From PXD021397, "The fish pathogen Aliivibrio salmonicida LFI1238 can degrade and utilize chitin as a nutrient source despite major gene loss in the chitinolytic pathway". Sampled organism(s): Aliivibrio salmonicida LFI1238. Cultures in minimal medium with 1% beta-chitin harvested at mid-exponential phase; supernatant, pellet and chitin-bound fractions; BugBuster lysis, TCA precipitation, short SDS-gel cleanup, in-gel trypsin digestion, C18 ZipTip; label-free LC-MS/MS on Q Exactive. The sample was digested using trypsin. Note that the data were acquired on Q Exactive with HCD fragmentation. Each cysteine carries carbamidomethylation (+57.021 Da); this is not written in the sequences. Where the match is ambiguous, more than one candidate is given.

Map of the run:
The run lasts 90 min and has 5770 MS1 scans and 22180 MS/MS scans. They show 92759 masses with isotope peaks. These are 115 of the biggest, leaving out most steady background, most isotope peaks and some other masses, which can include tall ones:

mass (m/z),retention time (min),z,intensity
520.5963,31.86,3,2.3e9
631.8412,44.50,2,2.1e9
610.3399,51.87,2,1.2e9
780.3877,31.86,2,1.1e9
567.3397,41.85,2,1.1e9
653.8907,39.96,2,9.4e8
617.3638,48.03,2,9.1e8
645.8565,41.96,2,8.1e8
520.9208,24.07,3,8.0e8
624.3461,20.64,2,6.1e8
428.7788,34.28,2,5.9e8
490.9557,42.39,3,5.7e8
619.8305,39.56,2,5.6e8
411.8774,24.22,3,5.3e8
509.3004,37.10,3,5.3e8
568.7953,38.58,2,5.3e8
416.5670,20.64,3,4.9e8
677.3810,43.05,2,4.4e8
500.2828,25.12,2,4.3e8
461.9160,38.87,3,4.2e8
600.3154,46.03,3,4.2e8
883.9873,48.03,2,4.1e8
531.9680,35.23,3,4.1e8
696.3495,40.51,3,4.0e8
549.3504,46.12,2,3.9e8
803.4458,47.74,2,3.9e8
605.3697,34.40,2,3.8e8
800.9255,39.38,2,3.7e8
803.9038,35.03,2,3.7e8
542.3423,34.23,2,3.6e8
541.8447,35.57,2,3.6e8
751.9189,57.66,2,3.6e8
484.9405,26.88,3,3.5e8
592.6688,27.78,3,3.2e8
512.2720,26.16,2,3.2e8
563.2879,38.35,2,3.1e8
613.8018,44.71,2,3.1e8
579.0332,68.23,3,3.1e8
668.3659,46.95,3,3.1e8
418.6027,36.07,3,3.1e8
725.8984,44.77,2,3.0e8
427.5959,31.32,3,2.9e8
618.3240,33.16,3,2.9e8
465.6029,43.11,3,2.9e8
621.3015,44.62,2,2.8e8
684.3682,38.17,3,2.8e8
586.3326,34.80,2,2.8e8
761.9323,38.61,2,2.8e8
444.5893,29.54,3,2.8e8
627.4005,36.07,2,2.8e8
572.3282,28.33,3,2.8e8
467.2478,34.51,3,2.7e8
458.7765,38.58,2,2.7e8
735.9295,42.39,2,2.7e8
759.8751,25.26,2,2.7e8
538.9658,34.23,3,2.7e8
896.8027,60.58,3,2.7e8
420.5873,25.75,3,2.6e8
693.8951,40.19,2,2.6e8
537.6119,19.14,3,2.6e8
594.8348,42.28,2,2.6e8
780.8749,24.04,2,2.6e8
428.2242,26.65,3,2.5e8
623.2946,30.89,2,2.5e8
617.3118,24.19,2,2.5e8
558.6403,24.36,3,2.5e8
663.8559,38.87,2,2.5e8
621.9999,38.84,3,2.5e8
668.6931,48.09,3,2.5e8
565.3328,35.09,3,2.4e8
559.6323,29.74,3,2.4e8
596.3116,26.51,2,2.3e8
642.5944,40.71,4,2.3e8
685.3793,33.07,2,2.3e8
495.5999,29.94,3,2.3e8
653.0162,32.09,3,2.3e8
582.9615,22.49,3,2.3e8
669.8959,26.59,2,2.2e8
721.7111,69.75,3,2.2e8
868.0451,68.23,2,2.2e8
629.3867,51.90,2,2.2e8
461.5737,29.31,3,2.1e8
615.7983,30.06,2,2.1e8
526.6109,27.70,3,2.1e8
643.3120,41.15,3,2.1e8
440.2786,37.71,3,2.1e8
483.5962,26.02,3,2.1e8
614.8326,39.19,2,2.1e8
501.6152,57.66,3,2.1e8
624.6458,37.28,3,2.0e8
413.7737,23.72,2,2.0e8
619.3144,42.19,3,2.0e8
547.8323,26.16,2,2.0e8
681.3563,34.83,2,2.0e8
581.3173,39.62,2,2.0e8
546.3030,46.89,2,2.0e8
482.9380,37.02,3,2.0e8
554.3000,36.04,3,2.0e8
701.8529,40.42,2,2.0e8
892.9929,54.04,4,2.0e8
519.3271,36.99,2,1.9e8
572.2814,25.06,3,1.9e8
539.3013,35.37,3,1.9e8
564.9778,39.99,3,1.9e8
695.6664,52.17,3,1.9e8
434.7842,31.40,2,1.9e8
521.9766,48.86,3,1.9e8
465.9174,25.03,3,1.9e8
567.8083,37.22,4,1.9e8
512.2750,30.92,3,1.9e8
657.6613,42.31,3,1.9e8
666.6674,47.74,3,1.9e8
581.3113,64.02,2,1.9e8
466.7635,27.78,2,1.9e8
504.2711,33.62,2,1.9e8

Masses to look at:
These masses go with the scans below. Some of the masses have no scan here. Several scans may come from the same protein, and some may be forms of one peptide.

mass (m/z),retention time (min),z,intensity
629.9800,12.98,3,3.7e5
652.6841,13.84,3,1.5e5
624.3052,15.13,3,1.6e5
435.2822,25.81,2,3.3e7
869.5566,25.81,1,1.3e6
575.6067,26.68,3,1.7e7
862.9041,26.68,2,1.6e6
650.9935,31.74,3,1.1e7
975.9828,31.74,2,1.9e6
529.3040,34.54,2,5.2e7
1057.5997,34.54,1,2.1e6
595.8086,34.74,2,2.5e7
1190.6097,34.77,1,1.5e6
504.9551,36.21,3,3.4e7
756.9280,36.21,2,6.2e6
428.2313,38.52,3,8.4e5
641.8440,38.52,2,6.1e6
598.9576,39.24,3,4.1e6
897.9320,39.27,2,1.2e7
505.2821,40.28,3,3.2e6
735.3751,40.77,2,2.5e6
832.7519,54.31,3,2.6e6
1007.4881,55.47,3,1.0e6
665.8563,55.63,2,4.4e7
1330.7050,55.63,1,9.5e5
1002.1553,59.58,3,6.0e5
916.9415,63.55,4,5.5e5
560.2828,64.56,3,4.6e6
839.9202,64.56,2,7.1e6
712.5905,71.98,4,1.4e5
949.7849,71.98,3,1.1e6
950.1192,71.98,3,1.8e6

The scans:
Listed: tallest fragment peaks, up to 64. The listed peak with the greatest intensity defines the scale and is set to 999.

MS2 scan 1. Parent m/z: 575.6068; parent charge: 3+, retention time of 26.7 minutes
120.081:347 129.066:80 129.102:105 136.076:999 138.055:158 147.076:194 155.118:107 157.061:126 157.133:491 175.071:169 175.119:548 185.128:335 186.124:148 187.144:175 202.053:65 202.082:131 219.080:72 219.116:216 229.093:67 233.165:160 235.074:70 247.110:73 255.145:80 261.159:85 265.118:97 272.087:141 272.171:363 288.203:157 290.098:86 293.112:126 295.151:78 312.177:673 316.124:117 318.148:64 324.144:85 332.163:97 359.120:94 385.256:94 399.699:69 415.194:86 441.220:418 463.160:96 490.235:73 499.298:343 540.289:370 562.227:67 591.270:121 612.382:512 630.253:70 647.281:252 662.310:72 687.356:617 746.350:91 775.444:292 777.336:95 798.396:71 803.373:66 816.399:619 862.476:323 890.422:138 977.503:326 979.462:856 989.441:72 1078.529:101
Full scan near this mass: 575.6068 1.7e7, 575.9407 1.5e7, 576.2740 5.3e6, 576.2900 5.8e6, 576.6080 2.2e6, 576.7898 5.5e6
Peaks accounted for: 175.119 = y1 +R, 312.177 = y2 +H, 441.220 = y3 +E, 540.289 = y4 +V, 687.356 = y5 +F, 816.399 = y6 +E, 979.462 = y7 +Y, 490.235 = y7^2, 1078.529 = y8 +V, 185.128 = b2 +LA, 332.163 = b3 +M[Oxidation], 647.281 = b6 +SNN, 746.350 = b7 +V, 295.151 = y2-NH3, 798.396 = y6-H2O, 399.699 = y6-H2O^2, 630.253 = b6-NH3, 157.133 = a2, 202.082 = SN internal, 219.080 = AM[Oxidation] internal, 229.093 = NN internal, 235.074 = M[Oxidation]S internal, 265.118 = YE-CO internal, 293.112 = YE internal, 316.124 = SNN internal, 415.194 = SNNV internal, 463.160 = M[Oxidation]SNN internal, 120.081 = imm F, 136.076 = imm Y
Possible sequences:
  LAM[Oxidation]SNNVYEFVEHR, 0.99
Looks chimeric with: SSDSYLNIPR, 2+, precursor 576.29. Ions: 175.071 = b2, 272.171 = y2, 290.098 = b3, 385.256 = y3, 499.298 = y4, 612.382 = y5, 775.444 = y6, 862.476 = y7, 977.503 = y8

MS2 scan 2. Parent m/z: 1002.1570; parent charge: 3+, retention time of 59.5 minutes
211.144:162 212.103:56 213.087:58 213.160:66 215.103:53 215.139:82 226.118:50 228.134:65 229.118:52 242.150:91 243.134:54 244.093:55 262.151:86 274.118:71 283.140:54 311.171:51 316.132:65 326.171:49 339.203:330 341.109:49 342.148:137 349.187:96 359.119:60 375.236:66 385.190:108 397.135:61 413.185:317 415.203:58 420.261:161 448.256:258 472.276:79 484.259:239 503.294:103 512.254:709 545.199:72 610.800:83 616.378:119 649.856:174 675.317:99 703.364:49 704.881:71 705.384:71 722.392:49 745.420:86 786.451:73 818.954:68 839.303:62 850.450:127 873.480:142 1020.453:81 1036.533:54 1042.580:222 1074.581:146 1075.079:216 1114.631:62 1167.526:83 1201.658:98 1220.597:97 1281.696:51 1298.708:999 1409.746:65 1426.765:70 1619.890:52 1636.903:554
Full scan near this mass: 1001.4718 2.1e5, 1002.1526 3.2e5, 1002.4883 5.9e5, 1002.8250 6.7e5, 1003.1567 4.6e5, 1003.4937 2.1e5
Peaks accounted for: 262.151 = y2 +SR, 375.236 = y3 +L, 503.294 = y4 +Q, 616.378 = y5 +I, 745.420 = y6 +E, 873.480 = y7 +Q, 1114.631 = y9 +IQ, 1201.658 = y10 +S, 1298.708 = y11 +P, 649.856 = y11^2, 1426.765 = y12 +Q, 1636.903 = y14 +PL, 818.954 = y14^2, 1074.581 = y19^2, 1409.746 = y12-NH3, 704.881 = y12-H2O^2, 1619.890 = y14-NH3, 1042.580 = y19-CH4SO^2, 359.119 = b4-H2O, 545.199 = b5-H2O, 839.303 = b7-H2O, 316.132 = PM[Oxidation]A internal, 339.203 = PLQ internal, 342.148 = PPM[Oxidation] internal, 413.185 = PPM[Oxidation]A internal, 415.203 = PM[Oxidation]AV internal, 512.254 = PPM[Oxidation]AV internal, 705.384 = y12-H2O^2 isotope, 1075.079 = y19^2 isotope
Possible sequences:
  DSSSWMYPPM[Oxidation]AVPLQPSIQQEIQLSR, 0.90

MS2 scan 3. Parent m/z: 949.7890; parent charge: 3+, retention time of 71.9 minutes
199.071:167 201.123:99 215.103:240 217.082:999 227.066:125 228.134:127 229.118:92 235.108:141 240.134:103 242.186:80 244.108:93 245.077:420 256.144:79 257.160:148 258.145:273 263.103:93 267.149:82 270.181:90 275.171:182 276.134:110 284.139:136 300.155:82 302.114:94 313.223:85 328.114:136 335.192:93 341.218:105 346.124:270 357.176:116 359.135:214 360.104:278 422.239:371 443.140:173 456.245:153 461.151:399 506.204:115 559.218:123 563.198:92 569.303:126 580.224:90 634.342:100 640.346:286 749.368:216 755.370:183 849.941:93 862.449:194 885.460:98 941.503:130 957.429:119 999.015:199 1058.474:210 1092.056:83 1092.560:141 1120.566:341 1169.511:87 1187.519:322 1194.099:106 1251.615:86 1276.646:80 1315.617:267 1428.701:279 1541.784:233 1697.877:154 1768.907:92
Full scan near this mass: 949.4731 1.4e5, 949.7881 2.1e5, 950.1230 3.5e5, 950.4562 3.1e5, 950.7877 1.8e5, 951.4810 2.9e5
Peaks accounted for: 275.171 = y2 +QK, 422.239 = y3 +F, 569.303 = y4 +F, 640.346 = y5 +A, 755.370 = y6 +D, 957.429 = y8 +SD, 1058.474 = y9 +T, 1187.519 = y10 +E, 1315.617 = y11 +K, 1428.701 = y12 +L, 1541.784 = y13 +I, 1697.877 = y15 +GV, 1768.907 = y16 +A, 941.503 = y17^2 +L, 999.015 = y18^2 +D, 1092.056 = y19^2 +W, 1120.566 = y20^2 +G, 1194.099 = y21^2 +F, 1251.615 = y22^2 +D, 217.082 = b2 +TD, 346.124 = b3 +E, 461.151 = b4 +D, 257.160 = y2-H2O, 258.145 = y2-NH3, 1169.511 = y10-H2O, 199.071 = b2-H2O, 328.114 = b3-H2O, 443.140 = b4-H2O, 201.123 = DL-CO internal, 227.066 = DE-H2O internal, 228.134 = AGV internal, 229.118 = DL internal, 235.108 = DF-CO internal, 242.186 = LK internal, 244.108 = GW internal, 245.077 = DE internal, 263.103 = DF internal, 270.181 = GVI internal, 276.134 = FQ internal, 300.155 = DLA internal, 302.114 = WD internal, 341.218 = LAGV internal, 357.176 = DLAG internal, 359.135 = GWD internal, 360.104 = DED internal, 506.204 = DFGW internal, 1092.560 = y19^2 isotope
Possible sequences:
  TDEDFGWDLAGVILKETSDDAFFQK, 0.99

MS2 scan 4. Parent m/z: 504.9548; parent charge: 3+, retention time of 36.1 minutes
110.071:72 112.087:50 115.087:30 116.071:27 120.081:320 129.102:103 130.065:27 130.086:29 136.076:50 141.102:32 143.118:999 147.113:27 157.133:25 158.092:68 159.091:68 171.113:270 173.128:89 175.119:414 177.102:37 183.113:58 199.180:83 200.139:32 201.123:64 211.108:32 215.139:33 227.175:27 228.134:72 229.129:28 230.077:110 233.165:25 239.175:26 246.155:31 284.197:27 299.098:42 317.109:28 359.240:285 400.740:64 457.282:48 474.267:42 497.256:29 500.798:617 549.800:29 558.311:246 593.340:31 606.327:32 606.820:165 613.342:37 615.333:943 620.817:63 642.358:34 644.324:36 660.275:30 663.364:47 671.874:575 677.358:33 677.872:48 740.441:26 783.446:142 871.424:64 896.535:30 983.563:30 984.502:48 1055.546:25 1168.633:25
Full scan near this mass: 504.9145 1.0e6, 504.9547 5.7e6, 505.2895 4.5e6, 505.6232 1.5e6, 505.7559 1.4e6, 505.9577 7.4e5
Peaks accounted for: 175.119 = y1 +R, 246.155 = y2 +A, 359.240 = y3 +L, 474.267 = y4 +D, 400.740 = y7^2 +GLR, 457.282 = y8^2 +L, 500.798 = y9^2 +S, 558.311 = y10^2 +D, 615.333 = y11^2 +N, 671.874 = y12^2 +I, 171.113 = b2 +GL, 284.197 = b3 +I, 158.092 = y1-NH3, 229.129 = y2-NH3, 613.342 = y5-NH3, 783.446 = y7-NH3, 896.535 = y8-NH3, 983.563 = y9-NH3, 549.800 = y10-NH3^2, 606.327 = y11-H2O^2, 606.820 = y11-NH3^2, 663.364 = y12-NH3^2, 143.118 = a2, 173.128 = SL-CO internal, 183.113 = SL-H2O internal, 199.180 = LI-CO internal, 200.139 = IN-CO internal, 201.123 = SL internal, 227.175 = LI internal, 228.134 = IN internal, 230.077 = ND internal, 299.098 = NDS-H2O internal, 317.109 = NDS internal, 112.087 = imm R-NH3
Possible sequences:
  GLINDSLGLRDLAR, 0.99

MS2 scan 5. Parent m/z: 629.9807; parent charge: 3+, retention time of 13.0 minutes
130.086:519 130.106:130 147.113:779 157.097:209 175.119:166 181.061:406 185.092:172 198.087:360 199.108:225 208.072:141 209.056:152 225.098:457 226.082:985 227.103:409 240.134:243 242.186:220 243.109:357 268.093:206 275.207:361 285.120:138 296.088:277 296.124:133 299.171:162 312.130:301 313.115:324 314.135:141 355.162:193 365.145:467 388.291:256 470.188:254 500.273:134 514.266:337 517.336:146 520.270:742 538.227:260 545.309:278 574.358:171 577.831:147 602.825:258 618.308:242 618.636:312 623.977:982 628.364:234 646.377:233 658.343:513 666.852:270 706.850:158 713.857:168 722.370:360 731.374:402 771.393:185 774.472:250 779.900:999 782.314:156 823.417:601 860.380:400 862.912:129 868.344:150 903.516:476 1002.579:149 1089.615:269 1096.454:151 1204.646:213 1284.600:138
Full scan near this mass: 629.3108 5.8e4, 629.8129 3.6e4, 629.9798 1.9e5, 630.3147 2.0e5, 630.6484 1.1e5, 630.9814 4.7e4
Peaks accounted for: 147.113 = y1 +K, 275.207 = y2 +K, 388.291 = y3 +L, 517.336 = y4 +E, 646.377 = y5 +E, 774.472 = y6 +K, 903.516 = y7 +E, 1002.579 = y8 +V, 1089.615 = y9 +S, 545.309 = y9^2, 1204.646 = y10 +D, 602.825 = y10^2, 666.852 = y11^2 +Q, 731.374 = y12^2 +E, 779.900 = y13^2 +P, 520.270 = y13^3, 823.417 = y14^2 +S, 243.109 = b2 +QN, 130.086 = y1-NH3, 628.364 = y5-H2O, 658.343 = y11-NH3^2, 722.370 = y12-H2O^2, 771.393 = y13-NH3^2, 225.098 = b2-H2O, 226.082 = b2-NH3, 312.130 = b3-H2O, 313.115 = b3-NH3, 538.227 = b5-H2O, 868.344 = b8-H2O, 1096.454 = b10-H2O, 623.977 = precursor-H2O^3, 157.097 = SP-CO internal, 185.092 = SP internal, 199.108 = PE-CO internal, 227.103 = PE internal, 242.186 = LK internal, 296.124 = SPE-H2O internal, 314.135 = SPE internal, 355.162 = PEQ internal, 470.188 = PEQD internal, 500.273 = KEEL internal
Possible sequences:
  QNSPEQDSVEKEELKK, 0.99

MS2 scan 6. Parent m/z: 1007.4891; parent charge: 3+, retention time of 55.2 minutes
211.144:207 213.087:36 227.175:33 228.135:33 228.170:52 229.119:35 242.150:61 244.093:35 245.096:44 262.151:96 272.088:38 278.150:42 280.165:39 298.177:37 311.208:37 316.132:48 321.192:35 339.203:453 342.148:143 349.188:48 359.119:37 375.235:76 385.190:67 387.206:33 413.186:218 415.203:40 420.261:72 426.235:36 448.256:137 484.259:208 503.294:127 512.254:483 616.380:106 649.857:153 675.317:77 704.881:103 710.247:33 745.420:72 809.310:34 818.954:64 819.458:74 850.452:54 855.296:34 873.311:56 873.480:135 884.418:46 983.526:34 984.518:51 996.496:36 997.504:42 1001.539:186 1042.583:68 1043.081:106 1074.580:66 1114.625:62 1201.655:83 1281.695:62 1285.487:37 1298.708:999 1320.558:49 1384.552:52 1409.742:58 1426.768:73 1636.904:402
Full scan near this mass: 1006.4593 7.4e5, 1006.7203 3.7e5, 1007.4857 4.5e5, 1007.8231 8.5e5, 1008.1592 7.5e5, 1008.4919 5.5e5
Relative to scan 2, this peptide measures about 16.00 Da heavier. Recurring here: scan 2's y9, y10, y11, y11^2, y12, y14, y14^2 and y19^2.
Peaks accounted for: 262.151 = y2 +SR, 375.235 = y3 +L, 503.294 = y4 +Q, 616.380 = y5 +I, 745.420 = y6 +E, 873.480 = y7 +Q, 1001.539 = y8 +Q, 1114.625 = y9 +I, 1201.655 = y10 +S, 1298.708 = y11 +P, 649.857 = y11^2, 1426.768 = y12 +Q, 1636.904 = y14 +PL, 818.954 = y14^2, 1074.580 = y19^2, 710.247 = b6, 873.311 = b7 +Y, 1285.487 = b11, 1384.552 = b12 +V, 983.526 = y8-H2O, 984.518 = y8-NH3, 1409.742 = y12-NH3, 704.881 = y12-H2O^2, 1042.583 = y19-CH4SO^2, 272.088 = b3-H2O, 359.119 = b4-H2O, 809.310 = b7-CH4SO, 855.296 = b7-H2O, 1320.558 = b12-CH4SO, 211.144 = PL internal, 242.150 = LQ internal, 245.096 = PM[Oxidation] internal, 280.165 = PSI-H2O internal, 298.177 = PSI internal, 316.132 = PM[Oxidation]A internal, 339.203 = PLQ internal, 342.148 = PPM[Oxidation] internal, 413.186 = PPM[Oxidation]A internal, 415.203 = PM[Oxidation]AV internal, 426.235 = LQPS internal, 512.254 = PPM[Oxidation]AV internal, 819.458 = y14^2 isotope, 1043.081 = y19-CH4SO^2 isotope
Possible sequences:
  DSSSWM[Oxidation]YPPM[Oxidation]AVPLQPSIQQEIQLSR, 0.99

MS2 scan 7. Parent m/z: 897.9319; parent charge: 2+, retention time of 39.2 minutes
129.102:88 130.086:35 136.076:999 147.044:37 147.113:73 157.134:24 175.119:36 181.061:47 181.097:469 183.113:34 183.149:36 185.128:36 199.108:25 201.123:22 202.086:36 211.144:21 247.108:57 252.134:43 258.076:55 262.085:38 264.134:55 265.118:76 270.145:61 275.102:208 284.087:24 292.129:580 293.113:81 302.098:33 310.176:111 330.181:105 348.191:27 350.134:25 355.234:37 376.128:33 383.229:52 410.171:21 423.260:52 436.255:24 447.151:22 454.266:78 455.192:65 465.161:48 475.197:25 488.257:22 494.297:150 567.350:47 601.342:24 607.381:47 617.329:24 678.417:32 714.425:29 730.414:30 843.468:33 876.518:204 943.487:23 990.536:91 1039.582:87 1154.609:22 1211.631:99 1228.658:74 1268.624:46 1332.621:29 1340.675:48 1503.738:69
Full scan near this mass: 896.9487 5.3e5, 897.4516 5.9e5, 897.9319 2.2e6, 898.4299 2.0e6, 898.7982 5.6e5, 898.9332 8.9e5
Peaks accounted for: 147.113 = y1 +K, 310.176 = y2 +Y, 423.260 = y3 +L, 494.297 = y4 +A, 607.381 = y5 +I, 678.417 = y6 +A, 876.518 = y8 +PT, 1039.582 = y9 +Y, 1154.609 = y10 +D, 1211.631 = y11 +G, 1340.675 = y12 +E, 1503.738 = y13 +Y, 292.129 = b2 +YQ, 455.192 = b3 +Y, 129.102 = y1-H2O, 130.086 = y1-NH3, 275.102 = b2-NH3, 264.134 = a2, 157.134 = AI-CO internal, 181.097 = PT-H2O internal, 185.128 = AI internal, 199.108 = PT internal, 252.134 = PTA-H2O internal, 265.118 = YE-CO internal, 270.145 = PTA internal, 284.087 = EGD-H2O internal, 293.113 = YE internal, 302.098 = EGD internal, 348.191 = ALY internal, 350.134 = YEG internal, 383.229 = PTAI internal, 454.266 = PTAIA internal, 465.161 = YEGD internal, 567.350 = PTAIAL internal, 136.076 = imm Y
Possible sequences:
  YQYEGDYPTAIALYK, 0.99

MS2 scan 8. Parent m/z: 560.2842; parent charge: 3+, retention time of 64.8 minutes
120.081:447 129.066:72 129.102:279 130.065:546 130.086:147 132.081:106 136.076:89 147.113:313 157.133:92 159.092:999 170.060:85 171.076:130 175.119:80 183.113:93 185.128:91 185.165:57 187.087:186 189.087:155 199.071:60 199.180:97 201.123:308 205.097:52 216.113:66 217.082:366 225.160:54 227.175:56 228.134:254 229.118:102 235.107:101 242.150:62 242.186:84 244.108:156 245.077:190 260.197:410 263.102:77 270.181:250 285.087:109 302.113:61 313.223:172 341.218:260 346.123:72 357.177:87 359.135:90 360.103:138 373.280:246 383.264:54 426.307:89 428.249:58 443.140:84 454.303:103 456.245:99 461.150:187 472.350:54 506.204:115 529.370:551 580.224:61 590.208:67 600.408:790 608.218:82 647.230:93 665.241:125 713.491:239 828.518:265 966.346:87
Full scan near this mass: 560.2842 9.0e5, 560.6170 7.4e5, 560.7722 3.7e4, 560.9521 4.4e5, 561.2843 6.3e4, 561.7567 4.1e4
Compared with scan 3, this peptide measures about 1168.51 Da lighter. Recurring here: that scan's b2, b3 and b4. Shifted by that mass: that scan's y15 to 529.370 (y5 here).
Peaks accounted for: 147.113 = y1 +K, 260.197 = y2 +L, 373.280 = y3 +I, 472.350 = y4 +V, 529.370 = y5 +G, 600.408 = y6 +A, 713.491 = y7 +L, 828.518 = y8 +D, 217.082 = b2 +TD, 346.123 = b3 +E, 461.150 = b4 +D, 608.218 = b5 +F, 665.241 = b6 +G, 966.346 = b8 +WD, 129.102 = y1-H2O, 130.086 = y1-NH3, 242.186 = y2-H2O, 199.071 = b2-H2O, 443.140 = b4-H2O, 590.208 = b5-H2O, 647.230 = b6-H2O, 189.087 = a2, 580.224 = a5, 129.066 = AG internal, 157.133 = LA-CO internal, 185.128 = LA internal, 199.180 = IL-CO internal, 201.123 = DL-CO internal, 205.097 = FG internal, 216.113 = GW-CO internal, 227.175 = IL internal, 228.134 = AGV internal, 229.118 = DL internal, 235.107 = DF-CO internal, 242.150 = LAG internal, 244.108 = GW internal, 245.077 = DE internal, 263.102 = DF internal, 270.181 = GVI internal, 302.113 = WD internal, 341.218 = LAGV internal, 357.177 = DLAG internal, 359.135 = GWD internal, 360.103 = DED internal, 383.264 = GVIL internal, 506.204 = DFGW internal, 120.081 = imm F, 159.092 = imm W
Possible sequences:
  TDEDFGWDLAGVILK, 0.99

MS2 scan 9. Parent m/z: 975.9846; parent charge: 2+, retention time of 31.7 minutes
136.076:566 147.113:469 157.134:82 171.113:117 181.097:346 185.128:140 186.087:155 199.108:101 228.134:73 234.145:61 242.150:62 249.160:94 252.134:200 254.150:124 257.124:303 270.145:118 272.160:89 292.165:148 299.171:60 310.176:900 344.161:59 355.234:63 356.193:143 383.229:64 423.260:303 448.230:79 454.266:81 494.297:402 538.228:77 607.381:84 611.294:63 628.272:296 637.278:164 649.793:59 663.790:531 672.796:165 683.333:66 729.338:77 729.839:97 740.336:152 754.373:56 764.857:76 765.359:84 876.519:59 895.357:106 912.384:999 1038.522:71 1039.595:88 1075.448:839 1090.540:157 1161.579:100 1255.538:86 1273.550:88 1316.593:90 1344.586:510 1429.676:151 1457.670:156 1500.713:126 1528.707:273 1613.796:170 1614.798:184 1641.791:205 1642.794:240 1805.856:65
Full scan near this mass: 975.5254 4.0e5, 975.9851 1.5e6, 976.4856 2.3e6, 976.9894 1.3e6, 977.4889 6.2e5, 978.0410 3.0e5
Relative to scan 7, this peptide measures about 156.11 Da heavier. Shared peaks include scan 7's y1, y2, y3, y4, y5 and y8. Shifted by that mass: scan 7's b2 to 448.230 (b3 here), b3 to 611.294 (b4 here).
Peaks accounted for: 147.113 = y1 +K, 310.176 = y2 +Y, 423.260 = y3 +L, 494.297 = y4 +A, 607.381 = y5 +I, 876.519 = y8 +PTA, 448.230 = b3 +RYQ, 611.294 = b4 +Y, 740.336 = b5 +E, 912.384 = b7 +GD, 1075.448 = b8 +Y, 538.228 = b8^2, 1273.550 = b10 +PT, 637.278 = b10^2, 1344.586 = b11 +A, 672.796 = b11^2, 1457.670 = b12 +I, 729.338 = b12^2, 1528.707 = b13 +A, 764.857 = b13^2, 1641.791 = b14 +L, 292.165 = y2-H2O, 1613.796 = y14-H2O, 895.357 = b7-NH3, 1255.538 = b10-H2O, 628.272 = b10-H2O^2, 663.790 = b11-H2O^2, 1316.593 = a11, 1429.676 = a12, 1500.713 = a13, 157.134 = AI-CO internal, 171.113 = PT-CO internal, 181.097 = PT-H2O internal, 185.128 = AI internal, 199.108 = PT internal, 252.134 = PTA-H2O internal, 270.145 = PTA internal, 383.229 = PTAI internal, 454.266 = PTAIA internal, 136.076 = imm Y, 729.839 = b12^2 isotope, 765.359 = b13^2 isotope, 1614.798 = y14-H2O isotope, 1642.794 = b14 isotope
Possible sequences:
  RYQYEGDYPTAIALYK, 0.99

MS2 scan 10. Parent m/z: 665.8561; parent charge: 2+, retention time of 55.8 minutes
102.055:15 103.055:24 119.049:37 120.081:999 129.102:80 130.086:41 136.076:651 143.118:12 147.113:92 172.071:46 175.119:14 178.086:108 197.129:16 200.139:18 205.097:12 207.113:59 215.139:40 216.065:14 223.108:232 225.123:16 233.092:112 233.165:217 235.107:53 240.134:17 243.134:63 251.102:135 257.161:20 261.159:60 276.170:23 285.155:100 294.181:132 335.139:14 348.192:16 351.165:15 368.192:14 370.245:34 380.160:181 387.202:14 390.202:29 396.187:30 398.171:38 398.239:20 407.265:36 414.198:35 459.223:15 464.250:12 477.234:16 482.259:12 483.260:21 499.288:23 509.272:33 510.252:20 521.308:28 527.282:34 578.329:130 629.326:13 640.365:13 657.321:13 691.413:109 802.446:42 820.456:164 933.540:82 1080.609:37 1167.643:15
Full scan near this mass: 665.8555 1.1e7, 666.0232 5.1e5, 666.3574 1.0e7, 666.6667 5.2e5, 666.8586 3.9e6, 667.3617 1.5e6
Peaks accounted for: 147.113 = y1 +K, 294.181 = y2 +F, 407.265 = y3 +I, 521.308 = y4 +N, 578.329 = y5 +G, 691.413 = y6 +L, 820.456 = y7 +E, 933.540 = y8 +I, 1080.609 = y9 +F, 1167.643 = y10 +S, 251.102 = b2 +YS, 398.171 = b3 +F, 129.102 = y1-H2O, 130.086 = y1-NH3, 276.170 = y2-H2O, 802.446 = y7-H2O, 233.092 = b2-H2O, 380.160 = b3-H2O, 223.108 = a2, 172.071 = GN internal, 207.113 = SF-CO internal, 215.139 = IE-CO internal, 225.123 = IE-H2O internal, 233.165 = FI-CO internal, 235.107 = SF internal, 243.134 = IE internal, 261.159 = FI internal, 285.155 = LGN internal, 348.192 = SFI internal, 390.202 = FIE internal, 398.239 = LGNI internal, 414.198 = ELGN internal, 477.234 = SFIE internal, 102.055 = imm E, 120.081 = imm F, 136.076 = imm Y
Possible sequences:
  YSFIELGNIFK, 0.99

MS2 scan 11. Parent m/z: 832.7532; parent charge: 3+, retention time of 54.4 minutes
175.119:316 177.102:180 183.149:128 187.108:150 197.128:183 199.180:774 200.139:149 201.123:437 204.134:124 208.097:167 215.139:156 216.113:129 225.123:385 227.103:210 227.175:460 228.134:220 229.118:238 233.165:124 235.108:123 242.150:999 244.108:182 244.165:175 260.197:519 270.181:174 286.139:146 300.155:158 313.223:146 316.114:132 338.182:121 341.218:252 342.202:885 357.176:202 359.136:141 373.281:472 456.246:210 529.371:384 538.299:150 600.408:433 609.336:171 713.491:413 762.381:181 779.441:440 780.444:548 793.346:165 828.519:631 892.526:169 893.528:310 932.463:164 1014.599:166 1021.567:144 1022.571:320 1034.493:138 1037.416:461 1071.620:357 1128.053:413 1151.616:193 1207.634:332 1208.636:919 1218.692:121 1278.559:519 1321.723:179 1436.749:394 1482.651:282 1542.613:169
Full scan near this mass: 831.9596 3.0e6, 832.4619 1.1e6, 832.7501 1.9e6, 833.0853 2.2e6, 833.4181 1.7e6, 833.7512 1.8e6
Compared with scan 8, the neutral mass is about 817.41 Da heavier. The peaks in common include scan 8's y2, y3, y5, y6, y7 and y8. Moved by the same mass: that scan's b2 to 1034.493 (b8 here), b4 to 1278.559 (b10 here), b6 to 1482.651 (b12 here).
Peaks accounted for: 260.197 = y2 +LK, 373.281 = y3 +I, 529.371 = y5 +GV, 600.408 = y6 +A, 713.491 = y7 +L, 828.519 = y8 +D, 1014.599 = y9 +W, 1071.620 = y10 +G, 1218.692 = y11 +F, 1128.053 = y19^2, 242.150 = b2 +IQ, 1034.493 = b8, 1278.559 = b10 +ED, 1482.651 = b12 +FG, 225.123 = b2-NH3, 228.134 = AGV internal, 270.181 = GVI internal, 300.155 = DLA internal, 341.218 = LAGV internal, 357.176 = DLAG internal, 359.136 = GWD internal
Possible sequences:
  IQYQERTDEDFGWDLAGVILK, 0.99
Looks chimeric with: LIDIGEEIGLATVYR, 2+, precursor 831.46. Ions: 175.119 = y1, 227.175 = b2, 338.182 = y2, 342.202 = b3, 538.299 = y4, 609.336 = y5, 779.441 = y7, 892.526 = y8, 1021.567 = y9, 1207.634 = y11

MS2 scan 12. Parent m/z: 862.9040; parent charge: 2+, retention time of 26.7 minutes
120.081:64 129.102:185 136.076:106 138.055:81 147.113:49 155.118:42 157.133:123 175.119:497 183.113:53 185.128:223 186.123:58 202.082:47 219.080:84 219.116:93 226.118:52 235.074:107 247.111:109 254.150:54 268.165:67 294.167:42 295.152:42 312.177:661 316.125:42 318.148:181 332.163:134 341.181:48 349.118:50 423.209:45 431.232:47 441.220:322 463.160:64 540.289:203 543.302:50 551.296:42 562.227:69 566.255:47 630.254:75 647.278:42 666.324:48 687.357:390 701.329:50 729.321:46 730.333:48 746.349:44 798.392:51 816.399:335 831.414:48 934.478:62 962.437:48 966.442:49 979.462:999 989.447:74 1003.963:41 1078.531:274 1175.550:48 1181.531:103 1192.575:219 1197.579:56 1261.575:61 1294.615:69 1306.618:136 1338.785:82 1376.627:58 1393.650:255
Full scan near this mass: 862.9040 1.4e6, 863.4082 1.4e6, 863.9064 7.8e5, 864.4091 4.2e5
The same neutral mass as scan 1, in a different charge state and at about the same time. Shared peaks include that scan's y1, y2, y3, y4, y5, y6, y7 and y8.
Peaks accounted for: 175.119 = y1 +R, 312.177 = y2 +H, 441.220 = y3 +E, 540.289 = y4 +V, 687.357 = y5 +F, 816.399 = y6 +E, 979.462 = y7 +Y, 1078.531 = y8 +V, 1192.575 = y9 +N, 1306.618 = y10 +N, 1393.650 = y11 +S, 185.128 = b2 +LA, 332.163 = b3 +M[Oxidation], 647.278 = b6 +SNN, 746.349 = b7 +V, 294.167 = y2-H2O, 295.152 = y2-NH3, 423.209 = y3-H2O, 798.392 = y6-H2O, 962.437 = y7-NH3, 1175.550 = y9-NH3, 1376.627 = y11-NH3, 268.165 = b3-CH4SO, 630.254 = b6-NH3, 729.321 = b7-NH3, 157.133 = a2, 202.082 = SN internal, 219.080 = AM[Oxidation] internal, 235.074 = M[Oxidation]S internal, 316.125 = SNN internal, 349.118 = M[Oxidation]SN internal, 463.160 = M[Oxidation]SNN internal, 120.081 = imm F, 136.076 = imm Y
Possible sequences:
  LAM[Oxidation]SNNVYEFVEHR, 0.99

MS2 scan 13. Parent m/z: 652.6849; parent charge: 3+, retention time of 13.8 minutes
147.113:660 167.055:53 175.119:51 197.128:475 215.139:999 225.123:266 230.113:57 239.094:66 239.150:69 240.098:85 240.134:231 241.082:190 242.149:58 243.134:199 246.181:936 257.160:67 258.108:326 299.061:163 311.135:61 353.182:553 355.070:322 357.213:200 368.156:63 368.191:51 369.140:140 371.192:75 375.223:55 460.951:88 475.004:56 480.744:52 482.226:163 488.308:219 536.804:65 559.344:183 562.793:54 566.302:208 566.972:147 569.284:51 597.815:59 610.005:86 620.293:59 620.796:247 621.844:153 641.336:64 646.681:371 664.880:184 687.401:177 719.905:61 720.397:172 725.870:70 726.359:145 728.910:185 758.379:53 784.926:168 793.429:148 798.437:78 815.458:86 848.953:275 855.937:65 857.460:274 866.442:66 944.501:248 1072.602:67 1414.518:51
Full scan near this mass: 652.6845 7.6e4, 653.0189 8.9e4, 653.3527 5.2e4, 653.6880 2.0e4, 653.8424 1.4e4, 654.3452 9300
Peaks accounted for: 147.113 = y1 +K, 246.181 = y2 +V, 375.223 = y3 +E, 488.308 = y4 +L, 559.344 = y5 +A, 687.401 = y6 +Q, 815.458 = y7 +Q, 944.501 = y8 +E, 1072.602 = y9 +K, 536.804 = y9^2, 664.880 = y11^2 +KQ, 728.910 = y12^2 +Q, 793.429 = y13^2 +E, 857.460 = y14^2 +Q, 243.134 = b2 +EL, 371.192 = b3 +Q, 855.937 = b14^2, 357.213 = y3-H2O, 798.437 = y7-NH3, 719.905 = y12-H2O^2, 720.397 = y12-NH3^2, 848.953 = y14-NH3^2, 225.123 = b2-H2O, 353.182 = b3-H2O, 482.226 = b4-H2O, 866.442 = b7-H2O, 725.870 = b12-H2O^2, 726.359 = b12-NH3^2, 215.139 = a2, 646.681 = precursor-H2O^3, 230.113 = QE-CO internal, 240.098 = QE-H2O internal, 242.149 = LQ internal, 257.160 = QK internal, 258.108 = QE internal
Possible sequences:
  ELQEQKQKEQQALEVK, 0.99

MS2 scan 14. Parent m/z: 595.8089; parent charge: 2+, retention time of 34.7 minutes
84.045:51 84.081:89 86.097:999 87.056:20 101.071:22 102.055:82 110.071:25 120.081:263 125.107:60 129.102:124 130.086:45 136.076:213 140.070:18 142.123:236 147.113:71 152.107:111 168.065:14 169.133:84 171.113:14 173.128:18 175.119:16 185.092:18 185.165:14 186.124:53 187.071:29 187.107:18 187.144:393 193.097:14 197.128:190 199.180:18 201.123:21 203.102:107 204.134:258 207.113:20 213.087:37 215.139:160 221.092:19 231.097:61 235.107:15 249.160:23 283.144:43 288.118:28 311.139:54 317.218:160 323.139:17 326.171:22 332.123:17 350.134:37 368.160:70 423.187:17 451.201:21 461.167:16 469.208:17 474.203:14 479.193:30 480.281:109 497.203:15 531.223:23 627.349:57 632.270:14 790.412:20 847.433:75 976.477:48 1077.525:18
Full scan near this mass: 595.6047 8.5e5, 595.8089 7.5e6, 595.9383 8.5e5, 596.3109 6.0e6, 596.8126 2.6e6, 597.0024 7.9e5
Peaks accounted for: 147.113 = y1 +K, 204.134 = y2 +G, 317.218 = y3 +L, 480.281 = y4 +Y, 627.349 = y5 +F, 790.412 = y6 +Y, 847.433 = y7 +G, 976.477 = y8 +E, 1077.525 = y9 +T, 215.139 = b2 +LT, 129.102 = y1-H2O, 130.086 = y1-NH3, 186.124 = y2-H2O, 187.107 = y2-NH3, 197.128 = b2-H2O, 326.171 = b3-H2O, 187.144 = a2, 171.113 = LG internal, 187.071 = EG internal, 193.097 = GY-CO internal, 203.102 = TE-CO internal, 213.087 = TE-H2O internal, 221.092 = GY internal, 231.097 = TE internal, 283.144 = YF-CO internal, 288.118 = TEG internal, 311.139 = YF internal, 332.123 = EGY-H2O internal, 350.134 = EGY internal, 368.160 = GYF internal, 474.203 = YFY internal, 497.203 = EGYF internal, 531.223 = GYFY internal, 84.045 = imm E-H2O, 84.081 = imm K-NH3, 86.097 = imm L/I, 102.055 = imm E, 120.081 = imm F, 136.076 = imm Y
Possible sequences:
  LTEGYFYLGK, 0.99

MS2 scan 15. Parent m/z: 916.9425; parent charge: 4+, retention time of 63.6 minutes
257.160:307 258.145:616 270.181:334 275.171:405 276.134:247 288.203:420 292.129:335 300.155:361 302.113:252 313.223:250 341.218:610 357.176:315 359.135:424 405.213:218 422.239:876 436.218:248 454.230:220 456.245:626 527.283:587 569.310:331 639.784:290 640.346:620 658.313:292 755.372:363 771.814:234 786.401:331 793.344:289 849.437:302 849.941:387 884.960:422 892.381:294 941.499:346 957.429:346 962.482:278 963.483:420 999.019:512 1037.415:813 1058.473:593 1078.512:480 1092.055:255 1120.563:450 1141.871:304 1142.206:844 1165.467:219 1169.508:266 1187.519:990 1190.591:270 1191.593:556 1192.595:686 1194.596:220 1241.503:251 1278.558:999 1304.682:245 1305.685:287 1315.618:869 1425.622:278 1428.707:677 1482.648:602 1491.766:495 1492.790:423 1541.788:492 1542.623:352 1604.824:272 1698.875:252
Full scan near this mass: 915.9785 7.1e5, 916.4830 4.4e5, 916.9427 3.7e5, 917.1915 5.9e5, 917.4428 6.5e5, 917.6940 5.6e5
Against scan 3, this peptide measures about 817.40 Da heavier. Recurring here: scan 3's y10, y11, y12, y13, y17^2, y18^2, y19^2 and y20^2. Moved by the same mass: scan 3's b4 to 1278.558 (b10 here).
Peaks accounted for: 275.171 = y2 +QK, 422.239 = y3 +F, 569.310 = y4 +F, 640.346 = y5 +A, 755.372 = y6 +D, 957.429 = y8 +SD, 1058.473 = y9 +T, 1187.519 = y10 +E, 1315.618 = y11 +K, 658.313 = y11^2, 1428.707 = y12 +L, 1541.788 = y13 +I, 849.437 = y15^2 +GV, 884.960 = y16^2 +A, 941.499 = y17^2 +L, 999.019 = y18^2 +D, 1092.055 = y19^2 +W, 1120.563 = y20^2 +G, 1141.871 = y29^3, 405.213 = b3 +IQY, 1278.558 = b10, 639.784 = b10^2, 1425.622 = b11 +F, 1482.648 = b12 +G, 892.381 = b14^2 +WD, 257.160 = y2-H2O, 258.145 = y2-NH3, 1169.508 = y10-H2O, 270.181 = GVI internal, 276.134 = FQ internal, 292.129 = QY internal, 300.155 = DLA internal, 302.113 = WD internal, 341.218 = LAGV internal, 357.176 = DLAG internal, 359.135 = GWD internal, 849.941 = y15^2 isotope, 1142.206 = y29^3 isotope
Possible sequences:
  IQYQERTDEDFGWDLAGVILKETSDDAFFQK, 0.99

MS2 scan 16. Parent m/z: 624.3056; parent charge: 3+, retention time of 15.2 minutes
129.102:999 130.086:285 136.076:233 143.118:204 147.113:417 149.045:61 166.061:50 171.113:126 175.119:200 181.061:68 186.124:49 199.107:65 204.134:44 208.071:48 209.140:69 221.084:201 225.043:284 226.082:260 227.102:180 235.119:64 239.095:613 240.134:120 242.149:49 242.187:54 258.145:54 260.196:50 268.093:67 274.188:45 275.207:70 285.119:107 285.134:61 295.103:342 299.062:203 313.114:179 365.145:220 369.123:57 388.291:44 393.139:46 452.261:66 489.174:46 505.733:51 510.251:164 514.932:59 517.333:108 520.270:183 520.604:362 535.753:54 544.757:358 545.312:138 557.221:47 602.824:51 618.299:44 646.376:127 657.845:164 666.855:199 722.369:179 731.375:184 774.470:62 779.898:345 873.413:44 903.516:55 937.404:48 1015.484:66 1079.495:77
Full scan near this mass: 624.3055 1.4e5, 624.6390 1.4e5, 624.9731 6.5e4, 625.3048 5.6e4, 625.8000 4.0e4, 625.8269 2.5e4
Relative to scan 5, the neutral mass is about 17.03 Da lighter. Recurring here: that scan's y6, y7, y9^2, y10^2, y11^2, y12^2, y13^2 and y13^3. Shifted by that mass: scan 5's b2 to 226.082.
Peaks accounted for: 147.113 = y1 +K, 275.207 = y2 +K, 388.291 = y3 +L, 517.333 = y4 +E, 646.376 = y5 +E, 774.470 = y6 +K, 903.516 = y7 +E, 452.261 = y7^2, 545.312 = y9^2 +SV, 602.824 = y10^2 +D, 666.855 = y11^2 +Q, 731.375 = y12^2 +E, 779.898 = y13^2 +P, 520.270 = y13^3, 226.082 = b2 +[Gln->pyro-Glu]-QN, 313.114 = b3 +S, 129.102 = y1-H2O, 130.086 = y1-NH3, 657.845 = y11-H2O^2, 722.369 = y12-H2O^2, 208.071 = b2-H2O, 295.103 = b3-H2O, 393.139 = b4-NH3, 285.119 = a3, 618.299 = precursor-H2O^3, 557.221 = PEQDS internal
Possible sequences:
  [Gln->pyro-Glu]-QNSPEQDSVEKEELKK, 0.99

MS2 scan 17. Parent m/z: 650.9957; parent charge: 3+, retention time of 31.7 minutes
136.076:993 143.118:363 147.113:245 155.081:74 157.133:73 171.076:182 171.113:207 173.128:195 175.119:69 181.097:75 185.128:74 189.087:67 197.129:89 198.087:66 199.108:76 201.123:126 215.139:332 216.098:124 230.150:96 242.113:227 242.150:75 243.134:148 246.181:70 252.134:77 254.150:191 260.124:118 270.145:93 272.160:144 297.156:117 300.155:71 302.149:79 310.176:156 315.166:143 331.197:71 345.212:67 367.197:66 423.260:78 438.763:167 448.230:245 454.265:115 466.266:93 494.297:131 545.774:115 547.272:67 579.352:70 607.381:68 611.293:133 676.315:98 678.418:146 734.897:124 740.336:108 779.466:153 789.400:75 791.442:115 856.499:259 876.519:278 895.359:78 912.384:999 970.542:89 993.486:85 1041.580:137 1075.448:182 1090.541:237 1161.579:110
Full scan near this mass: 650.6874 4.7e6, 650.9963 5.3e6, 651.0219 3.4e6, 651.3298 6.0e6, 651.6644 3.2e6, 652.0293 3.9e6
Same neutral mass as scan 9, in a different charge state and at about the same time. Shared peaks include scan 9's b7, b8, y1, y2, y3, y4, y5 and y8.
Peaks accounted for: 147.113 = y1 +K, 310.176 = y2 +Y, 423.260 = y3 +L, 494.297 = y4 +A, 607.381 = y5 +I, 678.418 = y6 +A, 779.466 = y7 +T, 876.519 = y8 +P, 438.763 = y8^2, 448.230 = b3 +RYQ, 611.293 = b4 +Y, 740.336 = b5 +E, 912.384 = b7 +GD, 1075.448 = b8 +Y, 331.197 = y6-NH3^2, 895.359 = b7-NH3, 157.133 = AI-CO internal, 171.113 = PT-CO internal, 181.097 = PT-H2O internal, 185.128 = AI internal, 199.108 = PT internal, 252.134 = PTA-H2O internal, 270.145 = PTA internal, 454.265 = PTAIA internal, 136.076 = imm Y
Possible sequences:
  RYQYEGDYPTAIALYK, 0.90

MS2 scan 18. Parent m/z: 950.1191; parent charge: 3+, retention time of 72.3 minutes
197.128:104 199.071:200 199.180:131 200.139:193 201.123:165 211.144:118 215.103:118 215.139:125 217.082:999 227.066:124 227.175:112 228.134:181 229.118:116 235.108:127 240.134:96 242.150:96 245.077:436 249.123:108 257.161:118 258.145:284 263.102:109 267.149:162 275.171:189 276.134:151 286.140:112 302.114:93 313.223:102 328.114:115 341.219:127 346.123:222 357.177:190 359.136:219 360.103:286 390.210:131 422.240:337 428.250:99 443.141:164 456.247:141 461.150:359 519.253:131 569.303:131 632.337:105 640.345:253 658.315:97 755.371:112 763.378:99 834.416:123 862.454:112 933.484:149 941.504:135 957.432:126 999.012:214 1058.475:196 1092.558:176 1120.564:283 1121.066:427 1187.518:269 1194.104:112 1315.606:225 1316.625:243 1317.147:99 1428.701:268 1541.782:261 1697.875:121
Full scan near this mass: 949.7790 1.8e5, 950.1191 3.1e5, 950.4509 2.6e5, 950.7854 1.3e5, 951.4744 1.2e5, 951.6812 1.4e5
Peaks accounted for: 275.171 = y2 +QK, 422.240 = y3 +F, 569.303 = y4 +F, 640.345 = y5 +A, 755.371 = y6 +D, 957.432 = y8 +SD, 1058.475 = y9 +T, 1187.518 = y10 +E, 1315.606 = y11 +K, 658.315 = y11^2, 1428.701 = y12 +L, 1541.782 = y13 +I, 1697.875 = y15 +GV, 941.504 = y17^2 +LA, 999.012 = y18^2 +D, 1120.564 = y20^2 +GW, 1194.104 = y21^2 +F, 217.082 = b2 +TD, 346.123 = b3 +E, 461.150 = b4 +D, 257.161 = y2-H2O, 258.145 = y2-NH3, 199.071 = b2-H2O, 328.114 = b3-H2O, 443.141 = b4-H2O, 199.180 = IL-CO internal, 201.123 = DL-CO internal, 227.066 = DE-H2O internal, 227.175 = IL internal, 228.134 = AGV internal, 229.118 = DL internal, 235.108 = DF-CO internal, 242.150 = LAG internal, 245.077 = DE internal, 263.102 = DF internal, 276.134 = FQ internal, 302.114 = WD internal, 341.219 = LAGV internal, 357.177 = DLAG internal, 359.136 = GWD internal, 360.103 = DED internal, 1121.066 = y20^2 isotope
Possible sequences:
  TDEDFGWDLAGVILKETSDDAFFQK at M+1, 0.99

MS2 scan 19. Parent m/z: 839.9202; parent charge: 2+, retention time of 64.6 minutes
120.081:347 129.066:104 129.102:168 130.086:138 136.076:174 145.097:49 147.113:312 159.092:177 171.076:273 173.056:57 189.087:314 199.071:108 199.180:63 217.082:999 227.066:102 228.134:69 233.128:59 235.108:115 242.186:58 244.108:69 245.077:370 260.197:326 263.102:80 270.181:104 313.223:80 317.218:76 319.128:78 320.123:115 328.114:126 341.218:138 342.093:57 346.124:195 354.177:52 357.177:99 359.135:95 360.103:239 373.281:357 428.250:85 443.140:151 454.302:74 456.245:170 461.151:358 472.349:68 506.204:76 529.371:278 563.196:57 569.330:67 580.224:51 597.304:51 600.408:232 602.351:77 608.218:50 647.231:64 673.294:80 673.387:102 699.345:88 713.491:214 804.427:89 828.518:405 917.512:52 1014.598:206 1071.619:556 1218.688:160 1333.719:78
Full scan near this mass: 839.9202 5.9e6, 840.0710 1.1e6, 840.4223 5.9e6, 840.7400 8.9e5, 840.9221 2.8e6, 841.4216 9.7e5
Same neutral mass as scan 8, in a different charge state and at about the same time. Recurring here: that scan's y1, y2, y3, y4, y5, y6, y7 and y8.
Peaks accounted for: 147.113 = y1 +K, 260.197 = y2 +L, 373.281 = y3 +I, 472.349 = y4 +V, 529.371 = y5 +G, 600.408 = y6 +A, 713.491 = y7 +L, 828.518 = y8 +D, 1014.598 = y9 +W, 1071.619 = y10 +G, 1218.688 = y11 +F, 1333.719 = y12 +D, 217.082 = b2 +TD, 346.124 = b3 +E, 461.151 = b4 +D, 608.218 = b5 +F, 129.102 = y1-H2O, 130.086 = y1-NH3, 242.186 = y2-H2O, 199.071 = b2-H2O, 328.114 = b3-H2O, 443.140 = b4-H2O, 647.231 = b6-H2O, 189.087 = a2, 580.224 = a5, 129.066 = AG internal, 227.066 = DE-H2O internal, 228.134 = AGV internal, 235.108 = DF-CO internal, 244.108 = GW internal, 245.077 = DE internal, 263.102 = DF internal, 270.181 = GVI internal, 341.218 = LAGV internal, 342.093 = DED-H2O internal, 357.177 = DLAG internal, 359.135 = GWD internal, 360.103 = DED internal, 506.204 = DFGW internal, 120.081 = imm F, 159.092 = imm W
Possible sequences:
  TDEDFGWDLAGVILK, 0.99
Looks chimeric with: FGDPAANPYLSYSAM[Oxidation]LMAGLDGIK, 3+, precursor 840.07. Ions: 317.218 = y3, 320.123 = b3, 602.351 = y6, 673.294 = b7, 673.387 = y7, 804.427 = y8, 917.512 = y9

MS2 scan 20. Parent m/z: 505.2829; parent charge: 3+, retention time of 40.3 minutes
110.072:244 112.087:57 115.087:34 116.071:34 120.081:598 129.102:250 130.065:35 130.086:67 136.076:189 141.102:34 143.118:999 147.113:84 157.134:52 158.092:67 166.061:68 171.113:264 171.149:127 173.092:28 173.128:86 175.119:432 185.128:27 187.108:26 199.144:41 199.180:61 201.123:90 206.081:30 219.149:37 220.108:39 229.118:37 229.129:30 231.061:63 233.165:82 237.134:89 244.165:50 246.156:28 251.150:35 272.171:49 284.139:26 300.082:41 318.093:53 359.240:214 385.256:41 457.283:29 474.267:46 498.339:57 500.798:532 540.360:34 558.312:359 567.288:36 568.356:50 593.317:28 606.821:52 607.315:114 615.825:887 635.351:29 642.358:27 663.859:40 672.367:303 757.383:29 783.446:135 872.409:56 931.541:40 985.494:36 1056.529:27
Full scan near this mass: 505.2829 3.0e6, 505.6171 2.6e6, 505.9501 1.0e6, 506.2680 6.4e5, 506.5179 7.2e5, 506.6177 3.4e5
Against scan 4, the neutral mass is about 0.98 Da heavier. Shared peaks include scan 4's b2, y1, y2, y3, y4, y8^2, y9^2 and y10^2. Shifted by that mass, divided by the ion's charge: scan 4's y11^2 to 615.825, y12^2 to 672.367.
Peaks accounted for: 175.119 = y1 +R, 246.156 = y2 +A, 359.240 = y3 +L, 474.267 = y4 +D, 457.283 = y8^2, 500.798 = y9^2 +S, 558.312 = y10^2 +D, 615.825 = y11^2 +N[Deamidated], 672.367 = y12^2 +I, 171.113 = b2 +GL, 158.092 = y1-NH3, 229.129 = y2-NH3, 783.446 = y7-NH3, 606.821 = y11-H2O^2, 607.315 = y11-NH3^2, 663.859 = y12-NH3^2, 143.118 = a2, 157.134 = LA-CO internal, 173.128 = SL-CO internal, 185.128 = LA internal, 201.123 = SL internal, 229.118 = IN[Deamidated] internal, 231.061 = N[Deamidated]D internal, 300.082 = N[Deamidated]DS-H2O internal, 318.093 = N[Deamidated]DS internal, 112.087 = imm R-NH3
Possible sequences:
  GLIN[Deamidated]DSLGLRDLAR, 0.99

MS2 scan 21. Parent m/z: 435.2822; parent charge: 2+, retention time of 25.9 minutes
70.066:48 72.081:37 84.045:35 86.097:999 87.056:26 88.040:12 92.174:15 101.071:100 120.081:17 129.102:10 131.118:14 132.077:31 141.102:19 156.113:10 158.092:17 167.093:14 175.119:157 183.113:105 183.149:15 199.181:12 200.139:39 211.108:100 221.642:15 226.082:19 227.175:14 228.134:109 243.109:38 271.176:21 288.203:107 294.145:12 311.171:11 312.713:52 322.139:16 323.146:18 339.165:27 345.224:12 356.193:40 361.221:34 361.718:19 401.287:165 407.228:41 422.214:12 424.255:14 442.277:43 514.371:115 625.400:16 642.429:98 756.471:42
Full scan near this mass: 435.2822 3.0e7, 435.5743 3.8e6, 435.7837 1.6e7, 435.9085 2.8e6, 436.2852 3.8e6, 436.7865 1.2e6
Peaks accounted for: 175.119 = y1 +R, 288.203 = y2 +L, 401.287 = y3 +L, 514.371 = y4 +L, 642.429 = y5 +Q, 756.471 = y6 +N, 228.134 = b2 +LN, 356.193 = b3 +Q, 158.092 = y1-NH3, 271.176 = y2-NH3, 625.400 = y5-NH3, 211.108 = b2-NH3, 339.165 = b3-NH3, 200.139 = a2, 199.181 = LL-CO internal, 227.175 = LL internal, 243.109 = NQ internal, 84.045 = imm Q-NH3, 86.097 = imm L/I, 87.056 = imm N, 101.071 = imm Q
Possible sequences:
  LNQLLLR, 0.99

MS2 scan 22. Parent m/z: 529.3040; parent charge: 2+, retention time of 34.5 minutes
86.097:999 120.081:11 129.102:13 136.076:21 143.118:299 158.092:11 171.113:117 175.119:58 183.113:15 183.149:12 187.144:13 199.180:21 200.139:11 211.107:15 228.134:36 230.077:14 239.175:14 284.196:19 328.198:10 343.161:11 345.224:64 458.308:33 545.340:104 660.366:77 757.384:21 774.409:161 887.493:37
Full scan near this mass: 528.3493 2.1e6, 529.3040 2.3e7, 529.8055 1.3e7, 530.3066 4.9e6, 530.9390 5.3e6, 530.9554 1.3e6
Against scan 4, the neutral mass is about 455.25 Da lighter. Shared peaks include that scan's b2, b3 and y1.
Peaks accounted for: 175.119 = y1 +R, 345.224 = y3 +GL, 458.308 = y4 +L, 545.340 = y5 +S, 660.366 = y6 +D, 774.409 = y7 +N, 887.493 = y8 +I, 171.113 = b2 +GL, 284.196 = b3 +I, 158.092 = y1-NH3, 328.198 = y3-NH3, 757.384 = y7-NH3, 143.118 = a2, 200.139 = IN-CO internal, 228.134 = IN internal, 230.077 = ND internal, 343.161 = IND internal, 86.097 = imm L/I
Possible sequences:
  GLINDSLGLR, 0.99

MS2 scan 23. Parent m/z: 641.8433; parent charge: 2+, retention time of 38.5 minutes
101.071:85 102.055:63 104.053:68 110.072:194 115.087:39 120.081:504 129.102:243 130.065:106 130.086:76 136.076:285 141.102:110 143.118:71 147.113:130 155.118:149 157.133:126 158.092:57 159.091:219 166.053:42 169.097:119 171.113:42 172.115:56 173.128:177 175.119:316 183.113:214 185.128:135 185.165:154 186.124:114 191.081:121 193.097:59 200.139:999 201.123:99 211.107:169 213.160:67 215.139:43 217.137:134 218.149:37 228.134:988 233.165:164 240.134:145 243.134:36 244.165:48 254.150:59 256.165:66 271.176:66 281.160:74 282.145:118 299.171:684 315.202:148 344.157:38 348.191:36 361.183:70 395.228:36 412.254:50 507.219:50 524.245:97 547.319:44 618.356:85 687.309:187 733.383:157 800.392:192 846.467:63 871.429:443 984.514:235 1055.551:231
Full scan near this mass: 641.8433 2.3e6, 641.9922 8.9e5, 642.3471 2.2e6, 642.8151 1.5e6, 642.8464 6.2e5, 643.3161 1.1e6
Peaks accounted for: 175.119 = y1 +R, 361.183 = y3 +GE, 524.245 = y4 +Y, 687.309 = y5 +Y, 344.157 = y5^2, 800.392 = y6 +L, 871.429 = y7 +A, 984.514 = y8 +I, 1055.551 = y9 +A, 228.134 = b2 +NL, 299.171 = b3 +A, 412.254 = b4 +I, 158.092 = y1-NH3, 507.219 = y4-NH3, 211.107 = b2-NH3, 281.160 = b3-H2O, 282.145 = b3-NH3, 395.228 = b4-NH3, 200.139 = a2, 271.176 = a3, 157.133 = LA-CO internal, 185.128 = LA internal, 256.165 = AIA internal, 348.191 = ALY internal, 102.055 = imm E, 136.076 = imm Y
Possible sequences:
  NLAIALYYGER, 0.99

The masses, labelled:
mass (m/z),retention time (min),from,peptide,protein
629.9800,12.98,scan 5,QNSPEQDSVEKEELKK,nlpI
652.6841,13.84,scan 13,ELQEQKQKEQQALEVK,nlpI
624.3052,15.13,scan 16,[Gln->pyro-Glu]-QNSPEQDSVEKEELKK,nlpI
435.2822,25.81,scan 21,LNQLLLR,nlpI
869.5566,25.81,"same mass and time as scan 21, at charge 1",LNQLLLR,nlpI
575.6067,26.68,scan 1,LAM[Oxidation]SNNVYEFVEHR,nlpI
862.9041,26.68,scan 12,LAM[Oxidation]SNNVYEFVEHR,nlpI
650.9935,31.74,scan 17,RYQYEGDYPTAIALYK,nlpI
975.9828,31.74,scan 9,RYQYEGDYPTAIALYK,nlpI
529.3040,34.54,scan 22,GLINDSLGLR,nlpI
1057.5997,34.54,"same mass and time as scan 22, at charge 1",GLINDSLGLR,nlpI
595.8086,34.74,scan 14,LTEGYFYLGK,nlpI
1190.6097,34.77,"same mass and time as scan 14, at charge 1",LTEGYFYLGK,nlpI
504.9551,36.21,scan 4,GLINDSLGLRDLAR,nlpI
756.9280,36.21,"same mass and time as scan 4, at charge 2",GLINDSLGLRDLAR,nlpI
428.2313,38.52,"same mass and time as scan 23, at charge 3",NLAIALYYGER,nlpI
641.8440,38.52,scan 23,NLAIALYYGER,nlpI
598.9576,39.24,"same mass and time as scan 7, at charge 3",YQYEGDYPTAIALYK,nlpI
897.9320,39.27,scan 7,YQYEGDYPTAIALYK,nlpI
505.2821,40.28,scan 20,GLIN[Deamidated]DSLGLRDLAR,nlpI
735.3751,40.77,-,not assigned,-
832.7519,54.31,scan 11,IQYQERTDEDFGWDLAGVILK,nlpI
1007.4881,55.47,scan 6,DSSSWM[Oxidation]YPPM[Oxidation]AVPLQPSIQQEIQLSR,nlpI
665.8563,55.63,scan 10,YSFIELGNIFK,nlpI
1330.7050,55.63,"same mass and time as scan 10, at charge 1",YSFIELGNIFK,nlpI
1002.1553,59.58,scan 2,DSSSWMYPPM[Oxidation]AVPLQPSIQQEIQLSR,nlpI
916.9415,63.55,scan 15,IQYQERTDEDFGWDLAGVILKETSDDAFFQK,nlpI
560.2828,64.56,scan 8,TDEDFGWDLAGVILK,nlpI
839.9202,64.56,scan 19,TDEDFGWDLAGVILK,nlpI
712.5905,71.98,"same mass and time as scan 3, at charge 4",TDEDFGWDLAGVILKETSDDAFFQK,nlpI
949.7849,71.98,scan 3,TDEDFGWDLAGVILKETSDDAFFQK,nlpI
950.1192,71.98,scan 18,TDEDFGWDLAGVILKETSDDAFFQK at M+1,nlpI

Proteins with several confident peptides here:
- Scans 1, 2, 3, 4, 5, 6, 7, 8, 9, 10, 11, 12, 13, 14, 15, 16, 17, 18, 19, 20, 21, 22 and 23: 16 peptides of Lipoprotein NlpI (nlpI, B6ENE7). These scans cover residues 23-55, 71-84, 137-147, 190-220, 235-285, 289-304 and 307-322 of its 327 residues.